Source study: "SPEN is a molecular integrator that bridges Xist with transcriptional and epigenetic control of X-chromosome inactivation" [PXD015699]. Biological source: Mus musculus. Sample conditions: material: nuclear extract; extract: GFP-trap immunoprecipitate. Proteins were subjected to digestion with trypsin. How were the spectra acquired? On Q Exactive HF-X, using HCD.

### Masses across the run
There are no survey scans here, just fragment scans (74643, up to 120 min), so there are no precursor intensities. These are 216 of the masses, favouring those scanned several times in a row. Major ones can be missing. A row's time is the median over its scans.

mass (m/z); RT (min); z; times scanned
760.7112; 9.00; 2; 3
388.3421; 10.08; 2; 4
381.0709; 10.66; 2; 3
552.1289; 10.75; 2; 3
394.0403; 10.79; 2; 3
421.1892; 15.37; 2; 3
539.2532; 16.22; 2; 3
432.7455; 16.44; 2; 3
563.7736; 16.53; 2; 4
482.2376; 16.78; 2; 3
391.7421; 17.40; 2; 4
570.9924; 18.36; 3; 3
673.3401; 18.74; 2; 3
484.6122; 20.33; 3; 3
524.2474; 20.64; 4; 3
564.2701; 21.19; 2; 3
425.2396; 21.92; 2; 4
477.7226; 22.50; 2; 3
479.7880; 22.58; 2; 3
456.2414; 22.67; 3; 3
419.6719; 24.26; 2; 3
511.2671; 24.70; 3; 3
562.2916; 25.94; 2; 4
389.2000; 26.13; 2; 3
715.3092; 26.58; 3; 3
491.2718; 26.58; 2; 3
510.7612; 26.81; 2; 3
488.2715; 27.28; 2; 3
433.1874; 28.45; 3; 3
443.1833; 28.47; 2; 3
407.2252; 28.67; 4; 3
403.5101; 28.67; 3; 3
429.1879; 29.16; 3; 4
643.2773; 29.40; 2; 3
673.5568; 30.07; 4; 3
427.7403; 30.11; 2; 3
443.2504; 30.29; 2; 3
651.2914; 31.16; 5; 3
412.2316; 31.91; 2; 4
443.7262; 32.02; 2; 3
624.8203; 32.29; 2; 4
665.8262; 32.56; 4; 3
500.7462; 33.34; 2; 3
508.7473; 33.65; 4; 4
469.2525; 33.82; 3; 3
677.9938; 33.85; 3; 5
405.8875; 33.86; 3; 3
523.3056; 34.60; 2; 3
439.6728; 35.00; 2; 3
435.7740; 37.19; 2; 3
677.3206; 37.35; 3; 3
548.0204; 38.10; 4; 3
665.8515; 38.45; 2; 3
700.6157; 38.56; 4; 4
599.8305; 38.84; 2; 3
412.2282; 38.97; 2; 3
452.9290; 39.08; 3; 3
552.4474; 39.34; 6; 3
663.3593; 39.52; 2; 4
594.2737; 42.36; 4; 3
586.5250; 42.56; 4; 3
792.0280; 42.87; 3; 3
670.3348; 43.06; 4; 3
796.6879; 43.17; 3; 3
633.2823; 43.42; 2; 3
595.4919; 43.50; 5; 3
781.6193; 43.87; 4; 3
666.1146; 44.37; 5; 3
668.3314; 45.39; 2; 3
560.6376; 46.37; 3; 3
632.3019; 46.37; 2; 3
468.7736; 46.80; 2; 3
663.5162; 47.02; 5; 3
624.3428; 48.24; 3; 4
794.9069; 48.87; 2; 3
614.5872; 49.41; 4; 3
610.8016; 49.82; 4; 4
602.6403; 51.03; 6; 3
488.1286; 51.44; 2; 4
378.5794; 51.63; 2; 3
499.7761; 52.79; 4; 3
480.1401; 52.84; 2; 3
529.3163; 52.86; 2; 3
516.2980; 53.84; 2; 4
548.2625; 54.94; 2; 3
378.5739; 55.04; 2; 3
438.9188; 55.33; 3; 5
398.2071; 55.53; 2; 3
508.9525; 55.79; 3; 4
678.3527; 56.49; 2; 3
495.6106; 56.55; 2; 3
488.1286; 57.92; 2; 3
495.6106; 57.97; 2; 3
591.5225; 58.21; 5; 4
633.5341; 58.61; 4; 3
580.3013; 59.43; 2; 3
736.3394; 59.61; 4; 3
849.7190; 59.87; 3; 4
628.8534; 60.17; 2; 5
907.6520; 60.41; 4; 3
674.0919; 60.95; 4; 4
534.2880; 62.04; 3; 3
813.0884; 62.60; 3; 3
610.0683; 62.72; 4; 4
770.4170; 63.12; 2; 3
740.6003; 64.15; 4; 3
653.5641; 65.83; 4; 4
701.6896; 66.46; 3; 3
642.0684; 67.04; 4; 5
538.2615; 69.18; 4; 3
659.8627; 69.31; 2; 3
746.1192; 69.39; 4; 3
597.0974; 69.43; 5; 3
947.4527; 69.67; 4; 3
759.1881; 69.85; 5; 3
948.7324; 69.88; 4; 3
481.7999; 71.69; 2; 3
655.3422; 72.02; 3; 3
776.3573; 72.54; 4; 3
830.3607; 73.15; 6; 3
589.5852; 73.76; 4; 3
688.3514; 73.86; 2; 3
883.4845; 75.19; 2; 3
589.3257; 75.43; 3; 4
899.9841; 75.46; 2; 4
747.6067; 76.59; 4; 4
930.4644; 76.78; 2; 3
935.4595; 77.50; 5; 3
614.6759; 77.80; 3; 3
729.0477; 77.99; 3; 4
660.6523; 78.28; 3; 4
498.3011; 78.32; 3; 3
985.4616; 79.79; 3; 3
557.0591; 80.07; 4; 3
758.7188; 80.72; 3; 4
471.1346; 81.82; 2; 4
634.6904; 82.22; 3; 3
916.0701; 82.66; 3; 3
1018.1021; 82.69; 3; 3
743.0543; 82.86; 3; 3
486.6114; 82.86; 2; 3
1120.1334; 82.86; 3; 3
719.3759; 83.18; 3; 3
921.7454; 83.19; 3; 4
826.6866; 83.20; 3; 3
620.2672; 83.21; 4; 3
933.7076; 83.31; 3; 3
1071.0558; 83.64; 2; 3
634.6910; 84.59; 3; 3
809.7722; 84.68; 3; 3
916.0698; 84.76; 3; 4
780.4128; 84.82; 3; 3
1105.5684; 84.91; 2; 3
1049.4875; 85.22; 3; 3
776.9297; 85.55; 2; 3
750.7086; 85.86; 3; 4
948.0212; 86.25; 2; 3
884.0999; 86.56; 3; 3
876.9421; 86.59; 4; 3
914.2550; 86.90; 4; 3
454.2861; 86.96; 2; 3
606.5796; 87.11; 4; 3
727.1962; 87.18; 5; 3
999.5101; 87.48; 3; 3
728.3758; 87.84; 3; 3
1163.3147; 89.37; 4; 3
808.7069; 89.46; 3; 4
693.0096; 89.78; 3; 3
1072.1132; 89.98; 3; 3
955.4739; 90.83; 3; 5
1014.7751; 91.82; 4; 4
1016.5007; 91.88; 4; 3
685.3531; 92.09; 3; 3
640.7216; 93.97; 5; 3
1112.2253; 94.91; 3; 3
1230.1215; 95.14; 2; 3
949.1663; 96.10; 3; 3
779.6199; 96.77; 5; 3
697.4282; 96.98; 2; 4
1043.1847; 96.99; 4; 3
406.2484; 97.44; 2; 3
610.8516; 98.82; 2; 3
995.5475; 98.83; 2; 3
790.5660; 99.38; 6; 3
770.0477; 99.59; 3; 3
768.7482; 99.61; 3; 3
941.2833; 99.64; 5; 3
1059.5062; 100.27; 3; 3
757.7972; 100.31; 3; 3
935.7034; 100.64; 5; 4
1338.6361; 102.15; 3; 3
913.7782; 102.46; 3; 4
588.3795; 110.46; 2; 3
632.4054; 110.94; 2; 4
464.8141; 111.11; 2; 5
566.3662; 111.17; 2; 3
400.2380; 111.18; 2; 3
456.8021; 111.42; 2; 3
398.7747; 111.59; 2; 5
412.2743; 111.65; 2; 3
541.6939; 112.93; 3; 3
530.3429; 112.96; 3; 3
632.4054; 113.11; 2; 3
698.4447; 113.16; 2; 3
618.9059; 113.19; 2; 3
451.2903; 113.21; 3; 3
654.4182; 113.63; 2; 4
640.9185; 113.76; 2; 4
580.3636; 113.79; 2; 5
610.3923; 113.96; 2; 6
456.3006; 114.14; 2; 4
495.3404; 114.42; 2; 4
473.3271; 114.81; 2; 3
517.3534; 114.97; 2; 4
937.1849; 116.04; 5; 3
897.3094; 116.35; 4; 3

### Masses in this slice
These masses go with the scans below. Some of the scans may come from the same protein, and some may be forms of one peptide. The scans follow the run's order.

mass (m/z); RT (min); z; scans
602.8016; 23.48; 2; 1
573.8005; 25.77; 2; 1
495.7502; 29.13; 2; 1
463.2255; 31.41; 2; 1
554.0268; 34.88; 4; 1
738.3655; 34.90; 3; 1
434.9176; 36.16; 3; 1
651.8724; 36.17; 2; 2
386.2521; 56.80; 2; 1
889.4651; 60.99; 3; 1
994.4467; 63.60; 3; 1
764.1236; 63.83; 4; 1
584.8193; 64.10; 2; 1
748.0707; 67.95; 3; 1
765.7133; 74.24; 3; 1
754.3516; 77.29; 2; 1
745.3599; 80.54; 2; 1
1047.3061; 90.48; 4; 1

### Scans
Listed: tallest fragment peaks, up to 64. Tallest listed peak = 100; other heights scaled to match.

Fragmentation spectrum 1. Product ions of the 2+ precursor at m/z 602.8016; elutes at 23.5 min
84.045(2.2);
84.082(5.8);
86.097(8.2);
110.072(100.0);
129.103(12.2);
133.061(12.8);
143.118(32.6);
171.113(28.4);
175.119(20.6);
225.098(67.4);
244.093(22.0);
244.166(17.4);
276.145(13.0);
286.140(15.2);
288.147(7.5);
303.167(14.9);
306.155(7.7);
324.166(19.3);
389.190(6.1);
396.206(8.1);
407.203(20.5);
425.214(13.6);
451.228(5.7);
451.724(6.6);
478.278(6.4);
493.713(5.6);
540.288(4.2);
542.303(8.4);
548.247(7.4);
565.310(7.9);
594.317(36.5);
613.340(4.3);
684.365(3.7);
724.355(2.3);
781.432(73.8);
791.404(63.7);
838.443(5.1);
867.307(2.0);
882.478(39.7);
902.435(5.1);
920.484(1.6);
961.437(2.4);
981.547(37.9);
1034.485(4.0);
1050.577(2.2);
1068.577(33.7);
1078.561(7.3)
Plausible peptides: {"GLDQPESPHPK": "very high"}
What each peak is: {"imm E-H2O": 84.045, "imm K-NH3": 84.082, "imm L/I": 86.097, "imm H": 110.072, "y(1)-H2O": 129.103, "a(2)": 143.118, "b(2)": 171.113, "y(2)": 244.166, "b(3)": 286.140, "y(7)++": 396.206, "y(8)-H2O++": 451.228, "y(8)-NH3++": 451.724, "y(4)": 478.278, "int. PESPH": 548.247, "y(5)": 565.310, "y(7)": 791.404, "y(8)-NH3": 902.435, "b(9)": 961.437, "y(9)": 1034.485}
Likely co-fragmented peptide: HSVTPAAPQAAR, 2+, precursor 603.32. Ions: y(1) 175.119, b(2) 225.098, b(3) 324.166, b(4) 425.214, y(5) 542.303, y(6) 613.340, y(8) 781.432, y(9) 882.478, y(10) 981.547, y(11) 1068.577

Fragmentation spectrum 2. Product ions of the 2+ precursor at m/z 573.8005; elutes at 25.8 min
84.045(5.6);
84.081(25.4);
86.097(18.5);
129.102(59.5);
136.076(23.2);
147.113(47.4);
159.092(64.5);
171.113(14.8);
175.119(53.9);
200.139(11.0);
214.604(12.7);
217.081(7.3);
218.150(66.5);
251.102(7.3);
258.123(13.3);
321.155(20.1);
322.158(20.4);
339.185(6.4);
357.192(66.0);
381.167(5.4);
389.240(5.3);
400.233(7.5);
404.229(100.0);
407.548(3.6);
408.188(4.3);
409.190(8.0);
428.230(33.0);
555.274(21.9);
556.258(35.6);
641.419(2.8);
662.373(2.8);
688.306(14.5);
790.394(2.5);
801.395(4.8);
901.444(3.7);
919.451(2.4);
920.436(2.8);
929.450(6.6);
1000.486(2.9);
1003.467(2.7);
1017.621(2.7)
Plausible peptides: {"RAAEMELQAK": "very high"}
What each peak is: {"imm E-H2O": 84.045, "imm K-NH3": 84.081, "imm L/I": 86.097, "y(1)-H2O": 129.102, "y(1)": 147.113, "y(2)-H2O": 200.139, "y(2)": 218.150, "a(4)": 400.233, "b(4)": 428.230, "b(6)": 688.306, "b(7)": 801.395, "y(8)-H2O": 901.444, "y(8)": 919.451, "b(8)": 929.450, "b(9)": 1000.486}

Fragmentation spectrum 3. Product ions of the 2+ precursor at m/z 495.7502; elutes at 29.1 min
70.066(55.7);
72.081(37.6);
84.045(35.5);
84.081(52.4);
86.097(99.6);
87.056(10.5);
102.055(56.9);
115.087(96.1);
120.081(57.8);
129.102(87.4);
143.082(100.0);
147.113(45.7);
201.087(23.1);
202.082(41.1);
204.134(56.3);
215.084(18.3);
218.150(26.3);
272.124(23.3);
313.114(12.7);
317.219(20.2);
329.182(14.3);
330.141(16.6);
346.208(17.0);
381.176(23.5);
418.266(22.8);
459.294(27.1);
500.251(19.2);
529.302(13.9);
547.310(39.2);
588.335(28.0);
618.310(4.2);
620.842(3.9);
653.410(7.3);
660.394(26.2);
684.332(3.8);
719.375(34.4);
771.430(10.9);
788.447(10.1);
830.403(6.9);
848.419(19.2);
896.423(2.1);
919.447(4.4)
Relative to scan 2, this peptide measures about 156.10 Da lighter. The peaks in common include scan 2's y(1), y(2) and y(8). Shifted by that mass: scan 2's b(4) to 272.124 (b(3) here).
Plausible peptides: {"AAEMELQAK": "very high"}
What each peak is: {"imm E-H2O": 84.045, "imm K-NH3": 84.081, "imm L/I": 86.097, "imm E": 102.055, "a(2)": 115.087, "y(1)-H2O": 129.102, "b(2)": 143.082, "y(1)": 147.113, "int. AE": 201.087, "y(2)": 218.150, "b(3)": 272.124, "y(3)-NH3": 329.182, "y(3)": 346.208, "y(4)": 459.294, "y(5)": 588.335, "y(6)": 719.375, "y(7)-H2O": 830.403, "y(7)": 848.419, "y(8)": 919.447}
Likely co-fragmented peptide: SNQIETLGK, 2+, precursor 495.27. Ions: b(2) 202.082, y(2) 204.134, y(3) 317.219, b(3) 330.141, y(4) 418.266, y(5) 547.310, y(6) 660.394, y(7) 788.447

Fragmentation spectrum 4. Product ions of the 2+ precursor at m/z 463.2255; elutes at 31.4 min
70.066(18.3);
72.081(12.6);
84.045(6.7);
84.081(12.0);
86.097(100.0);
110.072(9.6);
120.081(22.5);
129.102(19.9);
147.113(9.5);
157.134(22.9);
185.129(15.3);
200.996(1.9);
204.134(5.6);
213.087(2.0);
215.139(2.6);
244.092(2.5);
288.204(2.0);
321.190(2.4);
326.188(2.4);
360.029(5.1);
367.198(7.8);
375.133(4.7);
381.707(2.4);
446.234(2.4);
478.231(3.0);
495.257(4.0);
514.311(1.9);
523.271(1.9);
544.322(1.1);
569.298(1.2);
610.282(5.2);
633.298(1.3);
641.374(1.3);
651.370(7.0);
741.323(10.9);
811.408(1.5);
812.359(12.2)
Plausible peptides: {"IAMDQYGK": "very high"}
What each peak is: {"imm Q-NH3": 84.045, "imm K-NH3": 84.081, "imm L/I": 86.097, "y(1)-H2O": 129.102, "y(1)": 147.113, "a(2)": 157.134, "b(2)": 185.129, "y(2)": 204.134, "int. DQ": 244.092, "y(3)": 367.198, "int. MDQ": 375.133, "y(4)-NH3": 478.231, "y(4)": 495.257, "y(5)": 610.282, "y(6)": 741.323, "y(7)": 812.359}

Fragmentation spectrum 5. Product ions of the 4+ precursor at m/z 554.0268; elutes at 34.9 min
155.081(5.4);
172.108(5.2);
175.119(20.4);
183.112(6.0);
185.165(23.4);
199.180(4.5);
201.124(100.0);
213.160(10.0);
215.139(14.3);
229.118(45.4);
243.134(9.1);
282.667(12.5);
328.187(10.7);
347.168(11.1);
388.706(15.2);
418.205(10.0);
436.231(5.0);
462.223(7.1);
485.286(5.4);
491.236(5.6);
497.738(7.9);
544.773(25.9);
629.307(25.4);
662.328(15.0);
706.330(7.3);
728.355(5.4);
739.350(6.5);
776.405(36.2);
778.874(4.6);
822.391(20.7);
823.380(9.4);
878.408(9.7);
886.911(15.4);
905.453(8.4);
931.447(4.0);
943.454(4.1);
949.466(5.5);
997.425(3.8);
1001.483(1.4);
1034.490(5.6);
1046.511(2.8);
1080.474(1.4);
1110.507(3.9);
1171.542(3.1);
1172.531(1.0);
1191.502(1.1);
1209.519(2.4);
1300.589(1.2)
Plausible peptides: {"DLVLESKQEHEEPDGGFRK": "very high"}
What each peak is: {"int. LV-CO": 185.165, "a(2)": 201.124, "int. LV": 213.160, "int. LE-CO": 215.139, "b(2)": 229.118, "int. LE": 243.134, "y(5)++": 282.667, "b(3)": 328.187, "y(7)++": 388.706, "y(16)+++": 629.307, "y(17)+++": 662.328, "y(7)": 776.405, "y(13)++": 778.874, "y(14)++": 822.391, "y(15)-NH3++": 878.408, "y(15)++": 886.911, "y(8)": 905.453, "y(16)++": 943.454, "y(9)": 1034.490, "y(10)": 1171.542, "y(11)": 1300.589}

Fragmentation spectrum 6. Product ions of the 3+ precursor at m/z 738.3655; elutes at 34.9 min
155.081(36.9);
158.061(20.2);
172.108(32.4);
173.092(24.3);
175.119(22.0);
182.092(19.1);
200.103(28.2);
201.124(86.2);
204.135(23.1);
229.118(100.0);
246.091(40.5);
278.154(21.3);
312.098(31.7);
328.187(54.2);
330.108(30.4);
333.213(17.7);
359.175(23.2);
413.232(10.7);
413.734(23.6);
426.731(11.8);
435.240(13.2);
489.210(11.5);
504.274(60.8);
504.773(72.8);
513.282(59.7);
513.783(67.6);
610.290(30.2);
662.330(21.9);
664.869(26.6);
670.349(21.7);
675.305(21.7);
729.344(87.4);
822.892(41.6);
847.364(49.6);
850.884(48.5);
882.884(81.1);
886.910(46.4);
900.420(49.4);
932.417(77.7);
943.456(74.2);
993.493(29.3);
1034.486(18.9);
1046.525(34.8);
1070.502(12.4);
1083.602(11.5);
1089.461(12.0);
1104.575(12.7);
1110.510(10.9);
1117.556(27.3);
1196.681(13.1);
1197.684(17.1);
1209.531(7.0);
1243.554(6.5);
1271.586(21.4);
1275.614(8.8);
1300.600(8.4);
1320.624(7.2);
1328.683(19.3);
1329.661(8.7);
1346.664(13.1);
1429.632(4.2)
Same neutral mass as scan 5, in a different charge state and at about the same time. Shared peaks include scan 5's b(2), b(3), y(9), y(11), y(15)++ and y(16)++.
Plausible peptides: {"DLVLESKQEHEEPDGGFRK": "high"}
What each peak is: {"a(2)": 201.124, "b(2)": 229.118, "b(3)": 328.187, "y(6)-NH3": 662.330, "y(15)++": 886.910, "y(16)++": 943.456, "y(9)": 1034.486, "y(11)": 1300.600}

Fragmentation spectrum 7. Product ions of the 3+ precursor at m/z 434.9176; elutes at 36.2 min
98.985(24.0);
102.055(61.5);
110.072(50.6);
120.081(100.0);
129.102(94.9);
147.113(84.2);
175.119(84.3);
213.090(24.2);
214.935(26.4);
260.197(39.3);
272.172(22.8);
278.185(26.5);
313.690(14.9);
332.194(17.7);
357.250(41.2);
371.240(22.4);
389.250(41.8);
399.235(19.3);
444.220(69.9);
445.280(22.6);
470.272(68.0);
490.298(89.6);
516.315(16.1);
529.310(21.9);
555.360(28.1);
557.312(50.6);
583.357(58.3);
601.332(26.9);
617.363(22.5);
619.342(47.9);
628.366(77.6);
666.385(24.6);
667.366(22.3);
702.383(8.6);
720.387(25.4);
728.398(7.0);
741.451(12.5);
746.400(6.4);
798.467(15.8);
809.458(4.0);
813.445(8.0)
Plausible peptides: {"LREALTETTLR": "very high"}
What each peak is: {"imm E": 102.055, "y(1)": 175.119, "a(3)": 371.240, "y(3)": 389.250, "b(3)": 399.235, "b(4)": 470.272, "y(4)": 490.298, "a(5)": 555.360, "b(5)": 583.357, "y(5)-H2O": 601.332, "y(5)": 619.342, "y(6)-H2O": 702.383, "y(6)": 720.387, "b(7)": 813.445}

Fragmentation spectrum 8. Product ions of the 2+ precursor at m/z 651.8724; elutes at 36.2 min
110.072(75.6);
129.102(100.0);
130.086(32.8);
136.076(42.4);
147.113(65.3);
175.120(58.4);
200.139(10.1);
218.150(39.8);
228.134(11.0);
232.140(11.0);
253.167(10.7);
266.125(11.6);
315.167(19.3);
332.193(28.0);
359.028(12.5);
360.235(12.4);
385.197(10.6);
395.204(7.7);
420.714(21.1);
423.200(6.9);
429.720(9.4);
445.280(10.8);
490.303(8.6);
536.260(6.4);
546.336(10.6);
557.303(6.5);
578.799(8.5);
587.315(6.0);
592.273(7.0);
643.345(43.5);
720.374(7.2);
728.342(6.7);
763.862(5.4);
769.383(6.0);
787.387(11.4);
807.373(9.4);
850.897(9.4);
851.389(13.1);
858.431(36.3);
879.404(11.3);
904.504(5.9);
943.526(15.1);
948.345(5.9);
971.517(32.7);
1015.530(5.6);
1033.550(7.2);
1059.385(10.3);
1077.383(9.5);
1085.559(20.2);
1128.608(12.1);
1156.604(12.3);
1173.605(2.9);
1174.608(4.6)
The same neutral mass as scan 7, at another charge and at about the same time. Shared peaks include that scan's y(1), y(4) and y(6).
Plausible peptides: {"LREALTETTLR": "high"}
What each peak is: {"y(1)": 175.120, "b(2)-NH3": 253.167, "y(4)": 490.303, "p-NH3++": 643.345, "y(6)": 720.374, "y(8)": 904.504, "b(9)": 1015.530, "y(9)": 1033.550, "b(10)": 1128.608}

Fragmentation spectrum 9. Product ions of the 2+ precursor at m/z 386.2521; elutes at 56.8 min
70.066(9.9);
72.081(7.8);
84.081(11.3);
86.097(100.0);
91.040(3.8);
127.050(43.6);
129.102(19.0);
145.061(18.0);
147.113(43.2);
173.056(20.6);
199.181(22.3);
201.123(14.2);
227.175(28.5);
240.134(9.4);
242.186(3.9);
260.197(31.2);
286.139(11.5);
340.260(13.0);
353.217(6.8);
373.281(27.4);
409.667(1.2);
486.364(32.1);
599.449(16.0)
Plausible peptides: {"GDLLLLK": "very high"}
What each peak is: {"imm K-NH3": 84.081, "imm L/I": 86.097, "y(1)-H2O": 129.102, "a(2)": 145.061, "y(1)": 147.113, "b(2)": 173.056, "int. LL-CO": 199.181, "int. LL": 227.175, "y(2)-H2O": 242.186, "y(2)": 260.197, "b(3)": 286.139, "int. LLL": 340.260, "y(3)": 373.281, "y(4)": 486.364, "y(5)": 599.449}

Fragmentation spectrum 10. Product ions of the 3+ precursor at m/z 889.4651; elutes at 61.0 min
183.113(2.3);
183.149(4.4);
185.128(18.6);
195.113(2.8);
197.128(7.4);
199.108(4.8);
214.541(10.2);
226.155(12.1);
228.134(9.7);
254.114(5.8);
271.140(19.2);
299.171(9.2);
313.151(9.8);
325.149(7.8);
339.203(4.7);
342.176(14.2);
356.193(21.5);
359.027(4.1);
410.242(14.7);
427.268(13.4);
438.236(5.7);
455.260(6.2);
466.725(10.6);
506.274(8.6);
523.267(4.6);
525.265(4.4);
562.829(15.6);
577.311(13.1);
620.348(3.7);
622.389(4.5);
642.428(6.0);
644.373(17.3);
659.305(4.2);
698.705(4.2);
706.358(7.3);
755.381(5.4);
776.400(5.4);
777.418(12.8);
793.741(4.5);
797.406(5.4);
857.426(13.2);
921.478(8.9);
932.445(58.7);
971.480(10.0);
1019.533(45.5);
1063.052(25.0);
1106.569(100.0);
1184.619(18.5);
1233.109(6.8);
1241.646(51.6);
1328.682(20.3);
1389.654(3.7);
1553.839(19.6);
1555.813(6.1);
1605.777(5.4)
Plausible peptides: {"ALNGVSSPVSSNPKSPVLPEEAPFSR": "very high"}
What each peak is: {"b(2)": 185.128, "int. PV": 197.128, "int. PK": 226.155, "int. LN": 228.134, "int. NGV": 271.140, "b(3)": 299.171, "b(4)": 356.193, "int. PKSP": 410.242, "a(5)": 427.268, "b(5)-NH3": 438.236, "b(5)": 455.260, "y(8)++": 466.725, "y(4)": 506.274, "y(9)++": 523.267, "b(6)-NH3": 525.265, "y(5)": 577.311, "int. PKSPVL": 622.389, "y(6)": 706.358, "y(14)++": 777.418, "y(17)++": 921.478, "y(8)": 932.445, "y(19)++": 1019.533, "y(20)++": 1063.052, "y(21)++": 1106.569, "y(23)++": 1184.619, "y(24)-NH3++": 1233.109, "y(11)": 1241.646, "y(12)": 1328.682, "y(14)": 1553.839}

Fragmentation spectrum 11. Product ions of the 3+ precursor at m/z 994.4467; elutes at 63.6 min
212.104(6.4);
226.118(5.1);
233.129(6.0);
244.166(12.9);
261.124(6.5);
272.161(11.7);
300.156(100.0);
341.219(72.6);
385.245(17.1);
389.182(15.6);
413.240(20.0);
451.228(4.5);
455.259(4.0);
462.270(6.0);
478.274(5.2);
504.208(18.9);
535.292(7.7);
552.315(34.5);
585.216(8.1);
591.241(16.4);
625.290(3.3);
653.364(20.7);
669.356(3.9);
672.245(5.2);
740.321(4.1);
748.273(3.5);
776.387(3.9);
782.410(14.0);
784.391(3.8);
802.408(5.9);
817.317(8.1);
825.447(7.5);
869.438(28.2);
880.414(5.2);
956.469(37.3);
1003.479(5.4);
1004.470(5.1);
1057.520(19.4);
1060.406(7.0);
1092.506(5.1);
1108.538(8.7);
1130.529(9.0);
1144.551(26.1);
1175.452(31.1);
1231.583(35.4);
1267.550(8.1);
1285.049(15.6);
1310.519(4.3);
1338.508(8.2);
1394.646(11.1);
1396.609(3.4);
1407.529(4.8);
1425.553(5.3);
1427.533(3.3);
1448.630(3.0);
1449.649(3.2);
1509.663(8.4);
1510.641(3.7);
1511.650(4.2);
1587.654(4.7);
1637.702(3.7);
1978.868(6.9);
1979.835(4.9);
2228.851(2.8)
Plausible peptides: {"ADLIPYQDSPEDQDYSSTSSETPNPPK": "very high"}
What each peak is: {"int. PN": 212.104, "int. PY-CO": 233.129, "y(2)": 244.166, "int. PY": 261.124, "a(3)": 272.161, "b(3)": 300.156, "y(3)": 341.219, "a(4)": 385.245, "int. PYQ": 389.182, "b(4)": 413.240, "y(4)": 455.259, "int. PYQD": 504.208, "y(5)-NH3": 535.292, "y(5)": 552.315, "int. PEDQD": 585.216, "int. PYQDS": 591.241, "y(6)": 653.364, "y(7)": 782.410, "b(7)-NH3": 784.391, "y(8)": 869.438, "y(9)": 956.469, "b(9)": 1003.479, "y(10)": 1057.520, "y(11)": 1144.551, "y(12)": 1231.583, "y(23)++": 1285.049, "y(13)": 1394.646, "y(14)": 1509.663, "y(18)": 1978.868}

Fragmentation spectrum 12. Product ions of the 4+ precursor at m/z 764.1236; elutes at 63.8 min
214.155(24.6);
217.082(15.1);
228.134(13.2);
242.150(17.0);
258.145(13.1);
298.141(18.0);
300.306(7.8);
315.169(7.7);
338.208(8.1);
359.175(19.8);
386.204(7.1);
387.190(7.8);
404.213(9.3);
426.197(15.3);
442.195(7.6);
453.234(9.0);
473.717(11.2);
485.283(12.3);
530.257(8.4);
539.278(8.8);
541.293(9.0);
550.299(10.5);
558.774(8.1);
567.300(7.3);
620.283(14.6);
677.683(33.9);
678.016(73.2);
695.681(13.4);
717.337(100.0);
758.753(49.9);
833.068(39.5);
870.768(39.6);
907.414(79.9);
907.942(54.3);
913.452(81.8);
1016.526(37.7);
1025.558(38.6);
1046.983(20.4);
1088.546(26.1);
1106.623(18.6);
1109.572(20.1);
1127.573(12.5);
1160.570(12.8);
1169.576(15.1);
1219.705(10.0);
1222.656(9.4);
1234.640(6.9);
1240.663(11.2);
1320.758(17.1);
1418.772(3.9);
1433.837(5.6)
Plausible peptides: {"ESVQILRDWLYEHRYNAYPSEQEK": "high"}
What each peak is: {"b(2)": 217.082, "int. VQ": 228.134, "y(2)-H2O": 258.145, "b(3)-H2O": 298.141, "int. SVQ": 315.169, "y(6)++": 359.175, "y(3)-H2O": 386.204, "y(3)-NH3": 387.190, "y(3)": 404.213, "b(4)-H2O": 426.197, "int. PSEQ": 442.195, "b(5)-H2O": 539.278, "y(5)": 620.283, "y(6)": 717.337, "y(19)+++": 833.068, "y(20)+++": 870.768, "y(14)++": 907.414, "y(21)+++": 913.452, "b(9)-H2O": 1109.572, "b(9)": 1127.573, "b(18)-NH3++": 1160.570, "b(10)-H2O": 1222.656, "b(10)": 1240.663}
Likely co-fragmented peptide: QLLDETSAITLTSTWKEVKK, 3+, precursor 764.42. Ions: b(2) 242.150, y(9) 1106.623, y(10) 1219.705, y(11) 1320.758, y(12) 1433.837

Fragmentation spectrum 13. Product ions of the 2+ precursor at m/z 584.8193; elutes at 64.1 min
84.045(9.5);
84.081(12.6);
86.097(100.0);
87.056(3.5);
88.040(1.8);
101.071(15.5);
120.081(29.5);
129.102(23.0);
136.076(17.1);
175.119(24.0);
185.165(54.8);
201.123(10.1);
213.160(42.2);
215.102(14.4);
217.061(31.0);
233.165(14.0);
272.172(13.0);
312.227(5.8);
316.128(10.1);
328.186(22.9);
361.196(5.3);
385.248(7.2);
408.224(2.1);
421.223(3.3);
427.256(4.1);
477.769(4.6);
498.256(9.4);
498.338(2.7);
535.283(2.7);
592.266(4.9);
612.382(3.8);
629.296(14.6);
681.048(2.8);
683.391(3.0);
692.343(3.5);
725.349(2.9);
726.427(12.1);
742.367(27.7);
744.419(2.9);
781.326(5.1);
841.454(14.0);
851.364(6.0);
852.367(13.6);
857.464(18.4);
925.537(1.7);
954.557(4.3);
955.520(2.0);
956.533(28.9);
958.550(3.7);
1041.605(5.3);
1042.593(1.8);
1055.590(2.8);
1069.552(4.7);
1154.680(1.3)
Plausible peptides: {"VDLVLMHWR": "very high"}
What each peak is: {"imm L/I": 86.097, "imm D": 88.040, "y(1)": 175.119, "b(2)": 215.102, "b(3)": 328.186, "y(2)": 361.196, "b(4)": 427.256, "y(7)++": 477.769, "y(3)": 498.256, "y(8)++": 535.283, "y(4)": 629.296, "y(5)-NH3": 725.349, "y(6)": 841.454, "y(8)": 1069.552}
Likely co-fragmented peptide: IVVMNNLLPR, 2+, precursor 584.85. Ions: b(2) 213.160, y(2) 272.172, b(3) 312.227, y(4) 498.338, y(5) 612.382, y(6) 726.427, y(7) 857.464, y(8) 956.533

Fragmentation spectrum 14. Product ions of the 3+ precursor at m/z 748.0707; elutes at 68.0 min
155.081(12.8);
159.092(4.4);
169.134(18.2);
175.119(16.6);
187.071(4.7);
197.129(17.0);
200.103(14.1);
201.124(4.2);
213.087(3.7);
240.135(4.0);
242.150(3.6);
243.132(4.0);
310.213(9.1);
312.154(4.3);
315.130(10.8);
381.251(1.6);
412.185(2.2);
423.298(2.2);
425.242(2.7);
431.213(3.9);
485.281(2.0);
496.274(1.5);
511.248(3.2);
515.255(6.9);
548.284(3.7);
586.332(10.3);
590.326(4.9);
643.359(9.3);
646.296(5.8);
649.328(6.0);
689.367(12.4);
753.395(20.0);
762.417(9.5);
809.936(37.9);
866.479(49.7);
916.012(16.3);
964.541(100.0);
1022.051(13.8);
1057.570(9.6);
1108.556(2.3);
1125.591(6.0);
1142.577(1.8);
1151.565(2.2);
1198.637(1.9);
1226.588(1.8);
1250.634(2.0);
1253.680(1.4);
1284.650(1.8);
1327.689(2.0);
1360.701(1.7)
Plausible peptides: {"GAADPVLLQTQVQEGFGSLRR": "high"}
What each peak is: {"int. PV-CO": 169.134, "y(1)": 175.119, "int. AD": 187.071, "int. PV": 197.129, "b(3)": 200.103, "int. SL": 201.124, "int. DP": 213.087, "int. LQ": 242.150, "int. PVL": 310.213, "int. DPV": 312.154, "b(4)": 315.130, "b(5)": 412.185, "int. PVLL": 423.298, "int. DPVL": 425.242, "b(6)": 511.248, "y(12)++": 689.367, "y(13)++": 753.395, "y(14)++": 809.936, "y(15)++": 866.479, "y(16)++": 916.012, "y(17)++": 964.541, "y(18)++": 1022.051, "y(19)++": 1057.570, "y(12)-NH3": 1360.701}

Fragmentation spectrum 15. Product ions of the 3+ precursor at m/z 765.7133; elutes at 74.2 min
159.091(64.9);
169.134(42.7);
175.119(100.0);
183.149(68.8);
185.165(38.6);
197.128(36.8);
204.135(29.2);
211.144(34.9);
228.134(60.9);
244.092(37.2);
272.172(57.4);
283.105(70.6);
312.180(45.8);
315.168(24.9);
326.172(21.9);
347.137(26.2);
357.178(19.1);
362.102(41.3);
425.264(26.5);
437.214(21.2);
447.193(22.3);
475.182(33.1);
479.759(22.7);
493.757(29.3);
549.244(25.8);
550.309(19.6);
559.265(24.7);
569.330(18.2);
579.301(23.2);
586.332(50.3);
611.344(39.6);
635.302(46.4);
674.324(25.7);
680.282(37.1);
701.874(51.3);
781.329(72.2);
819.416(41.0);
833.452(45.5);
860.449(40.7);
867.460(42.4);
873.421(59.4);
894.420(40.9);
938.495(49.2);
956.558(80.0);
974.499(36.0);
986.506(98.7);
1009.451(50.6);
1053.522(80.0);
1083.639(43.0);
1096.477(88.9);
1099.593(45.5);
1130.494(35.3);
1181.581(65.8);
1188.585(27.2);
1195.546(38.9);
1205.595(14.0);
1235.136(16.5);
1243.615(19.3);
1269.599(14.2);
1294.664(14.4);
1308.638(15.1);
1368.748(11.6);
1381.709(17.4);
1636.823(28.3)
Plausible peptides: {"SWRSPTTGIIVSDLTMEMNR at M+1": "very high"}
What each peak is: {"imm W": 159.091, "y(1)": 175.119, "int. PTTG": 357.178, "b(8)++": 437.214, "b(9)++": 493.757, "y(4)": 549.244, "y(5)": 680.282, "y(6)": 781.329, "b(8)": 873.421, "y(7)": 894.420, "b(9)": 986.506, "y(8)": 1009.451, "y(9)": 1096.477, "b(10)": 1099.593, "y(10)": 1195.546, "y(11)": 1308.638}

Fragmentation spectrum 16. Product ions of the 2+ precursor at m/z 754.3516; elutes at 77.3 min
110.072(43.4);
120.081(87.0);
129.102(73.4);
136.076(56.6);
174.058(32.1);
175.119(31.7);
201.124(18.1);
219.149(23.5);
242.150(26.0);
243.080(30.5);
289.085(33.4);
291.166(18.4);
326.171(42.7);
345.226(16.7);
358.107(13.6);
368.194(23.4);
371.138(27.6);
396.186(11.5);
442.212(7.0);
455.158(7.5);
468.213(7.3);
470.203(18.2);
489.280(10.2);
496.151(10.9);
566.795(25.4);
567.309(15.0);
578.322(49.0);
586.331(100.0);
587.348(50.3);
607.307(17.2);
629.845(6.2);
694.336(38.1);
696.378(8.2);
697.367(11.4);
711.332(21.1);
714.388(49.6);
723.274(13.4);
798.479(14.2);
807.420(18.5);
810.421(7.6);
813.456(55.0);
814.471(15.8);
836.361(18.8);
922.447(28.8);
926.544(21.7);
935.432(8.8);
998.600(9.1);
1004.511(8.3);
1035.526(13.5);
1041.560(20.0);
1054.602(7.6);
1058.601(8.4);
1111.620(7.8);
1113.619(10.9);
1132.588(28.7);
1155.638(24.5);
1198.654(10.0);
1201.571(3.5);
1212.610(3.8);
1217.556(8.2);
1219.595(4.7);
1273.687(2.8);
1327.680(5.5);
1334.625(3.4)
Plausible peptides: {"[Acetyl]-MDSPLDLSSSAASGK": "very high"}
What each peak is: {"y(1)-H2O": 129.102, "b(1)": 174.058, "b(2)": 289.085, "y(3)": 291.166, "int. PLD": 326.171, "b(3)-H2O": 358.107, "b(4)-H2O": 455.158, "y(12)++": 566.795, "y(7)": 607.307, "y(8)": 694.336, "y(9)": 807.420, "y(10)": 922.447, "y(11)": 1035.526, "y(12)": 1132.588}

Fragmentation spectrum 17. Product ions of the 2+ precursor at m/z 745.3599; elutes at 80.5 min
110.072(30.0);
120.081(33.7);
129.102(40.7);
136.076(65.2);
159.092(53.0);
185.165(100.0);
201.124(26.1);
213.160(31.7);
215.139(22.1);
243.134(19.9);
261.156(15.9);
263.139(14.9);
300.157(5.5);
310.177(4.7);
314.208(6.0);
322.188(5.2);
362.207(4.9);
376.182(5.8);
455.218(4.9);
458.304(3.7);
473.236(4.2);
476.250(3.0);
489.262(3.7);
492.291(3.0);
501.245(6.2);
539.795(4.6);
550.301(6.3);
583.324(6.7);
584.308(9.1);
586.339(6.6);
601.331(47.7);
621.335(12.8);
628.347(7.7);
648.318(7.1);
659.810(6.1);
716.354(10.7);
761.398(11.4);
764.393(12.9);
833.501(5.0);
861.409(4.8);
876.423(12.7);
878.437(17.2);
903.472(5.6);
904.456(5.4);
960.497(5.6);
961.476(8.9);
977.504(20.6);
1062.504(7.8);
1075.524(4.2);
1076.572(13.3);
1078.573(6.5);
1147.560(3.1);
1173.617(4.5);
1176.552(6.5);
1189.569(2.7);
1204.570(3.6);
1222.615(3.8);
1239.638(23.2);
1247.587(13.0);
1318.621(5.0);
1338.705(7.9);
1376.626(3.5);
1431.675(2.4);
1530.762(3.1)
Plausible peptides: {"IEANWDLFYYR": "very high"}
What each peak is: {"imm F": 120.081, "imm Y": 136.076, "imm W": 159.092, "a(2)": 215.139, "b(2)": 243.134, "y(3)": 501.245, "y(4)": 648.318, "y(5)": 761.398, "y(6)": 876.423, "y(7)": 1062.504, "y(8)": 1176.552, "y(9)": 1247.587, "y(10)": 1376.626}
Likely co-fragmented peptide: LVEGILHAPDAGWGNLVYVVNYPKDNK, 4+, precursor 746.14. Ions: b(2) 213.160, y(2) 261.156, y(3) 376.182, y(5) 601.331, y(6) 764.393, y(7) 878.437, y(8) 977.504, y(9) 1076.572, y(10) 1239.638, y(11) 1338.705, b(15) 1530.762

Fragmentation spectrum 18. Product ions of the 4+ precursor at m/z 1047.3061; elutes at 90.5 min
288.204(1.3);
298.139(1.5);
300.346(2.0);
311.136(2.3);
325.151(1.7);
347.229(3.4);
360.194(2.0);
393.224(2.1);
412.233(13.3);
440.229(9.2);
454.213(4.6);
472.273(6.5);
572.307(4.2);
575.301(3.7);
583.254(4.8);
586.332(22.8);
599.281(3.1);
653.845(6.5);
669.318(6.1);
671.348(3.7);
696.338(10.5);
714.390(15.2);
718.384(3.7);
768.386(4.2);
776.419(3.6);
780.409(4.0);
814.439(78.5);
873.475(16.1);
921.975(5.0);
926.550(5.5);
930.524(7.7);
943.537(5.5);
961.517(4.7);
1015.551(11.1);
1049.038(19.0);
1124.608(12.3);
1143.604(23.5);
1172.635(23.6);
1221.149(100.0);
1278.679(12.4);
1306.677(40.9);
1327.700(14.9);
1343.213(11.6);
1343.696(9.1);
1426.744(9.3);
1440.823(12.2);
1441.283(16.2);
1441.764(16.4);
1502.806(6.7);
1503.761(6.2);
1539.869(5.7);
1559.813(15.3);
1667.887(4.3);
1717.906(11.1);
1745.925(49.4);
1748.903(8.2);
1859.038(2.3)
Plausible peptides: {"AEPIRTTVFQYPVGWPPMQELPPSLRAPPPGGWSVLSK": "high"}
What each peak is: {"b(3)": 298.139, "y(3)": 347.229, "int. PVGW": 440.229, "int. PPMQ": 454.213, "b(10)++": 572.307, "int. PPMQE": 583.254, "int. PMQEL": 599.281, "b(11)++": 653.845, "int. PPMQEL": 696.338, "y(7)": 776.419, "b(14)++": 780.409, "y(23)+++": 814.439, "y(17)++": 873.475, "b(16)++": 921.975, "b(17)-H2O++": 961.517, "b(9)": 1015.551, "y(11)": 1124.608, "b(10)": 1143.604, "y(22)++": 1172.635, "y(23)++": 1221.149, "a(11)": 1278.679, "b(11)": 1306.677, "b(13)": 1502.806, "b(14)": 1559.813, "a(15)": 1717.906, "b(15)": 1745.925, "y(18)": 1859.038}

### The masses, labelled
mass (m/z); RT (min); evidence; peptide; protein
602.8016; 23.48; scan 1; GLDQPESPHPK; Gtf3c2
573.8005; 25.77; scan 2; RAAEMELQAK; Tgif1
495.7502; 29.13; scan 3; AAEMELQAK; Tgif1
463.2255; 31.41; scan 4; IAMDQYGK; Dnajc13
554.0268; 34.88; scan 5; DLVLESKQEHEEPDGGFRK; Ppp1r12c
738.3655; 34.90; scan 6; DLVLESKQEHEEPDGGFRK; Ppp1r12c
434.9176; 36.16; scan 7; LREALTETTLR; Ppp1r12c
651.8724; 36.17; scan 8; LREALTETTLR; Ppp1r12c
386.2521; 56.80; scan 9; GDLLLLK; Gtf3c2
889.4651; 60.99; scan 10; ALNGVSSPVSSNPKSPVLPEEAPFSR; Ppp1r12c
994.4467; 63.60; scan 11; ADLIPYQDSPEDQDYSSTSSETPNPPK; Gtf3c2
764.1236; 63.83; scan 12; ESVQILRDWLYEHRYNAYPSEQEK; Tgif1
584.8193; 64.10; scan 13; VDLVLMHWR; Dnajc13
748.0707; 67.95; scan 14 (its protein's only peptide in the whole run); GAADPVLLQTQVQEGFGSLRR; Sac3d1 (rests on one peptide)
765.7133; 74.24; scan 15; SWRSPTTGIIVSDLTMEMNR at M+1; Pop1
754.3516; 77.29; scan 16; [Acetyl]-MDSPLDLSSSAASGK; Tgif1
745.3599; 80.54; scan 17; IEANWDLFYYR; Dnajc13
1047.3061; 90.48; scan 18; AEPIRTTVFQYPVGWPPMQELPPSLRAPPPGGWSVLSK; Zmat5

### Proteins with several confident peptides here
- Scans 1, 9 and 11: 3 peptides of General transcription factor 3C polypeptide 2 (Gtf3c2, Q8BL74). These scans cover residues 147-153, 157-167 and 753-779 of its 907 residues.
- Scans 2, 3, 12 and 16: 4 peptides of Homeobox protein TGIF1 (Tgif1, P70284). These scans cover residues 21-35, 45-68 and 260-269 of its 272 residues.
- Scans 4, 13 and 17: 3 peptides of DnaJ heat shock protein family (Hsp40) member C13 (Dnajc13, D4AFX7). These scans cover residues 686-693, 719-727 and 759-769 of its 2248 residues.
- Scans 5, 6, 7, 8 and 10: 3 peptides of Protein phosphatase 1 regulatory subunit 12C (Ppp1r12c, Q3UMT1). These scans cover residues 397-422, 667-685 and 697-707 of its 782 residues.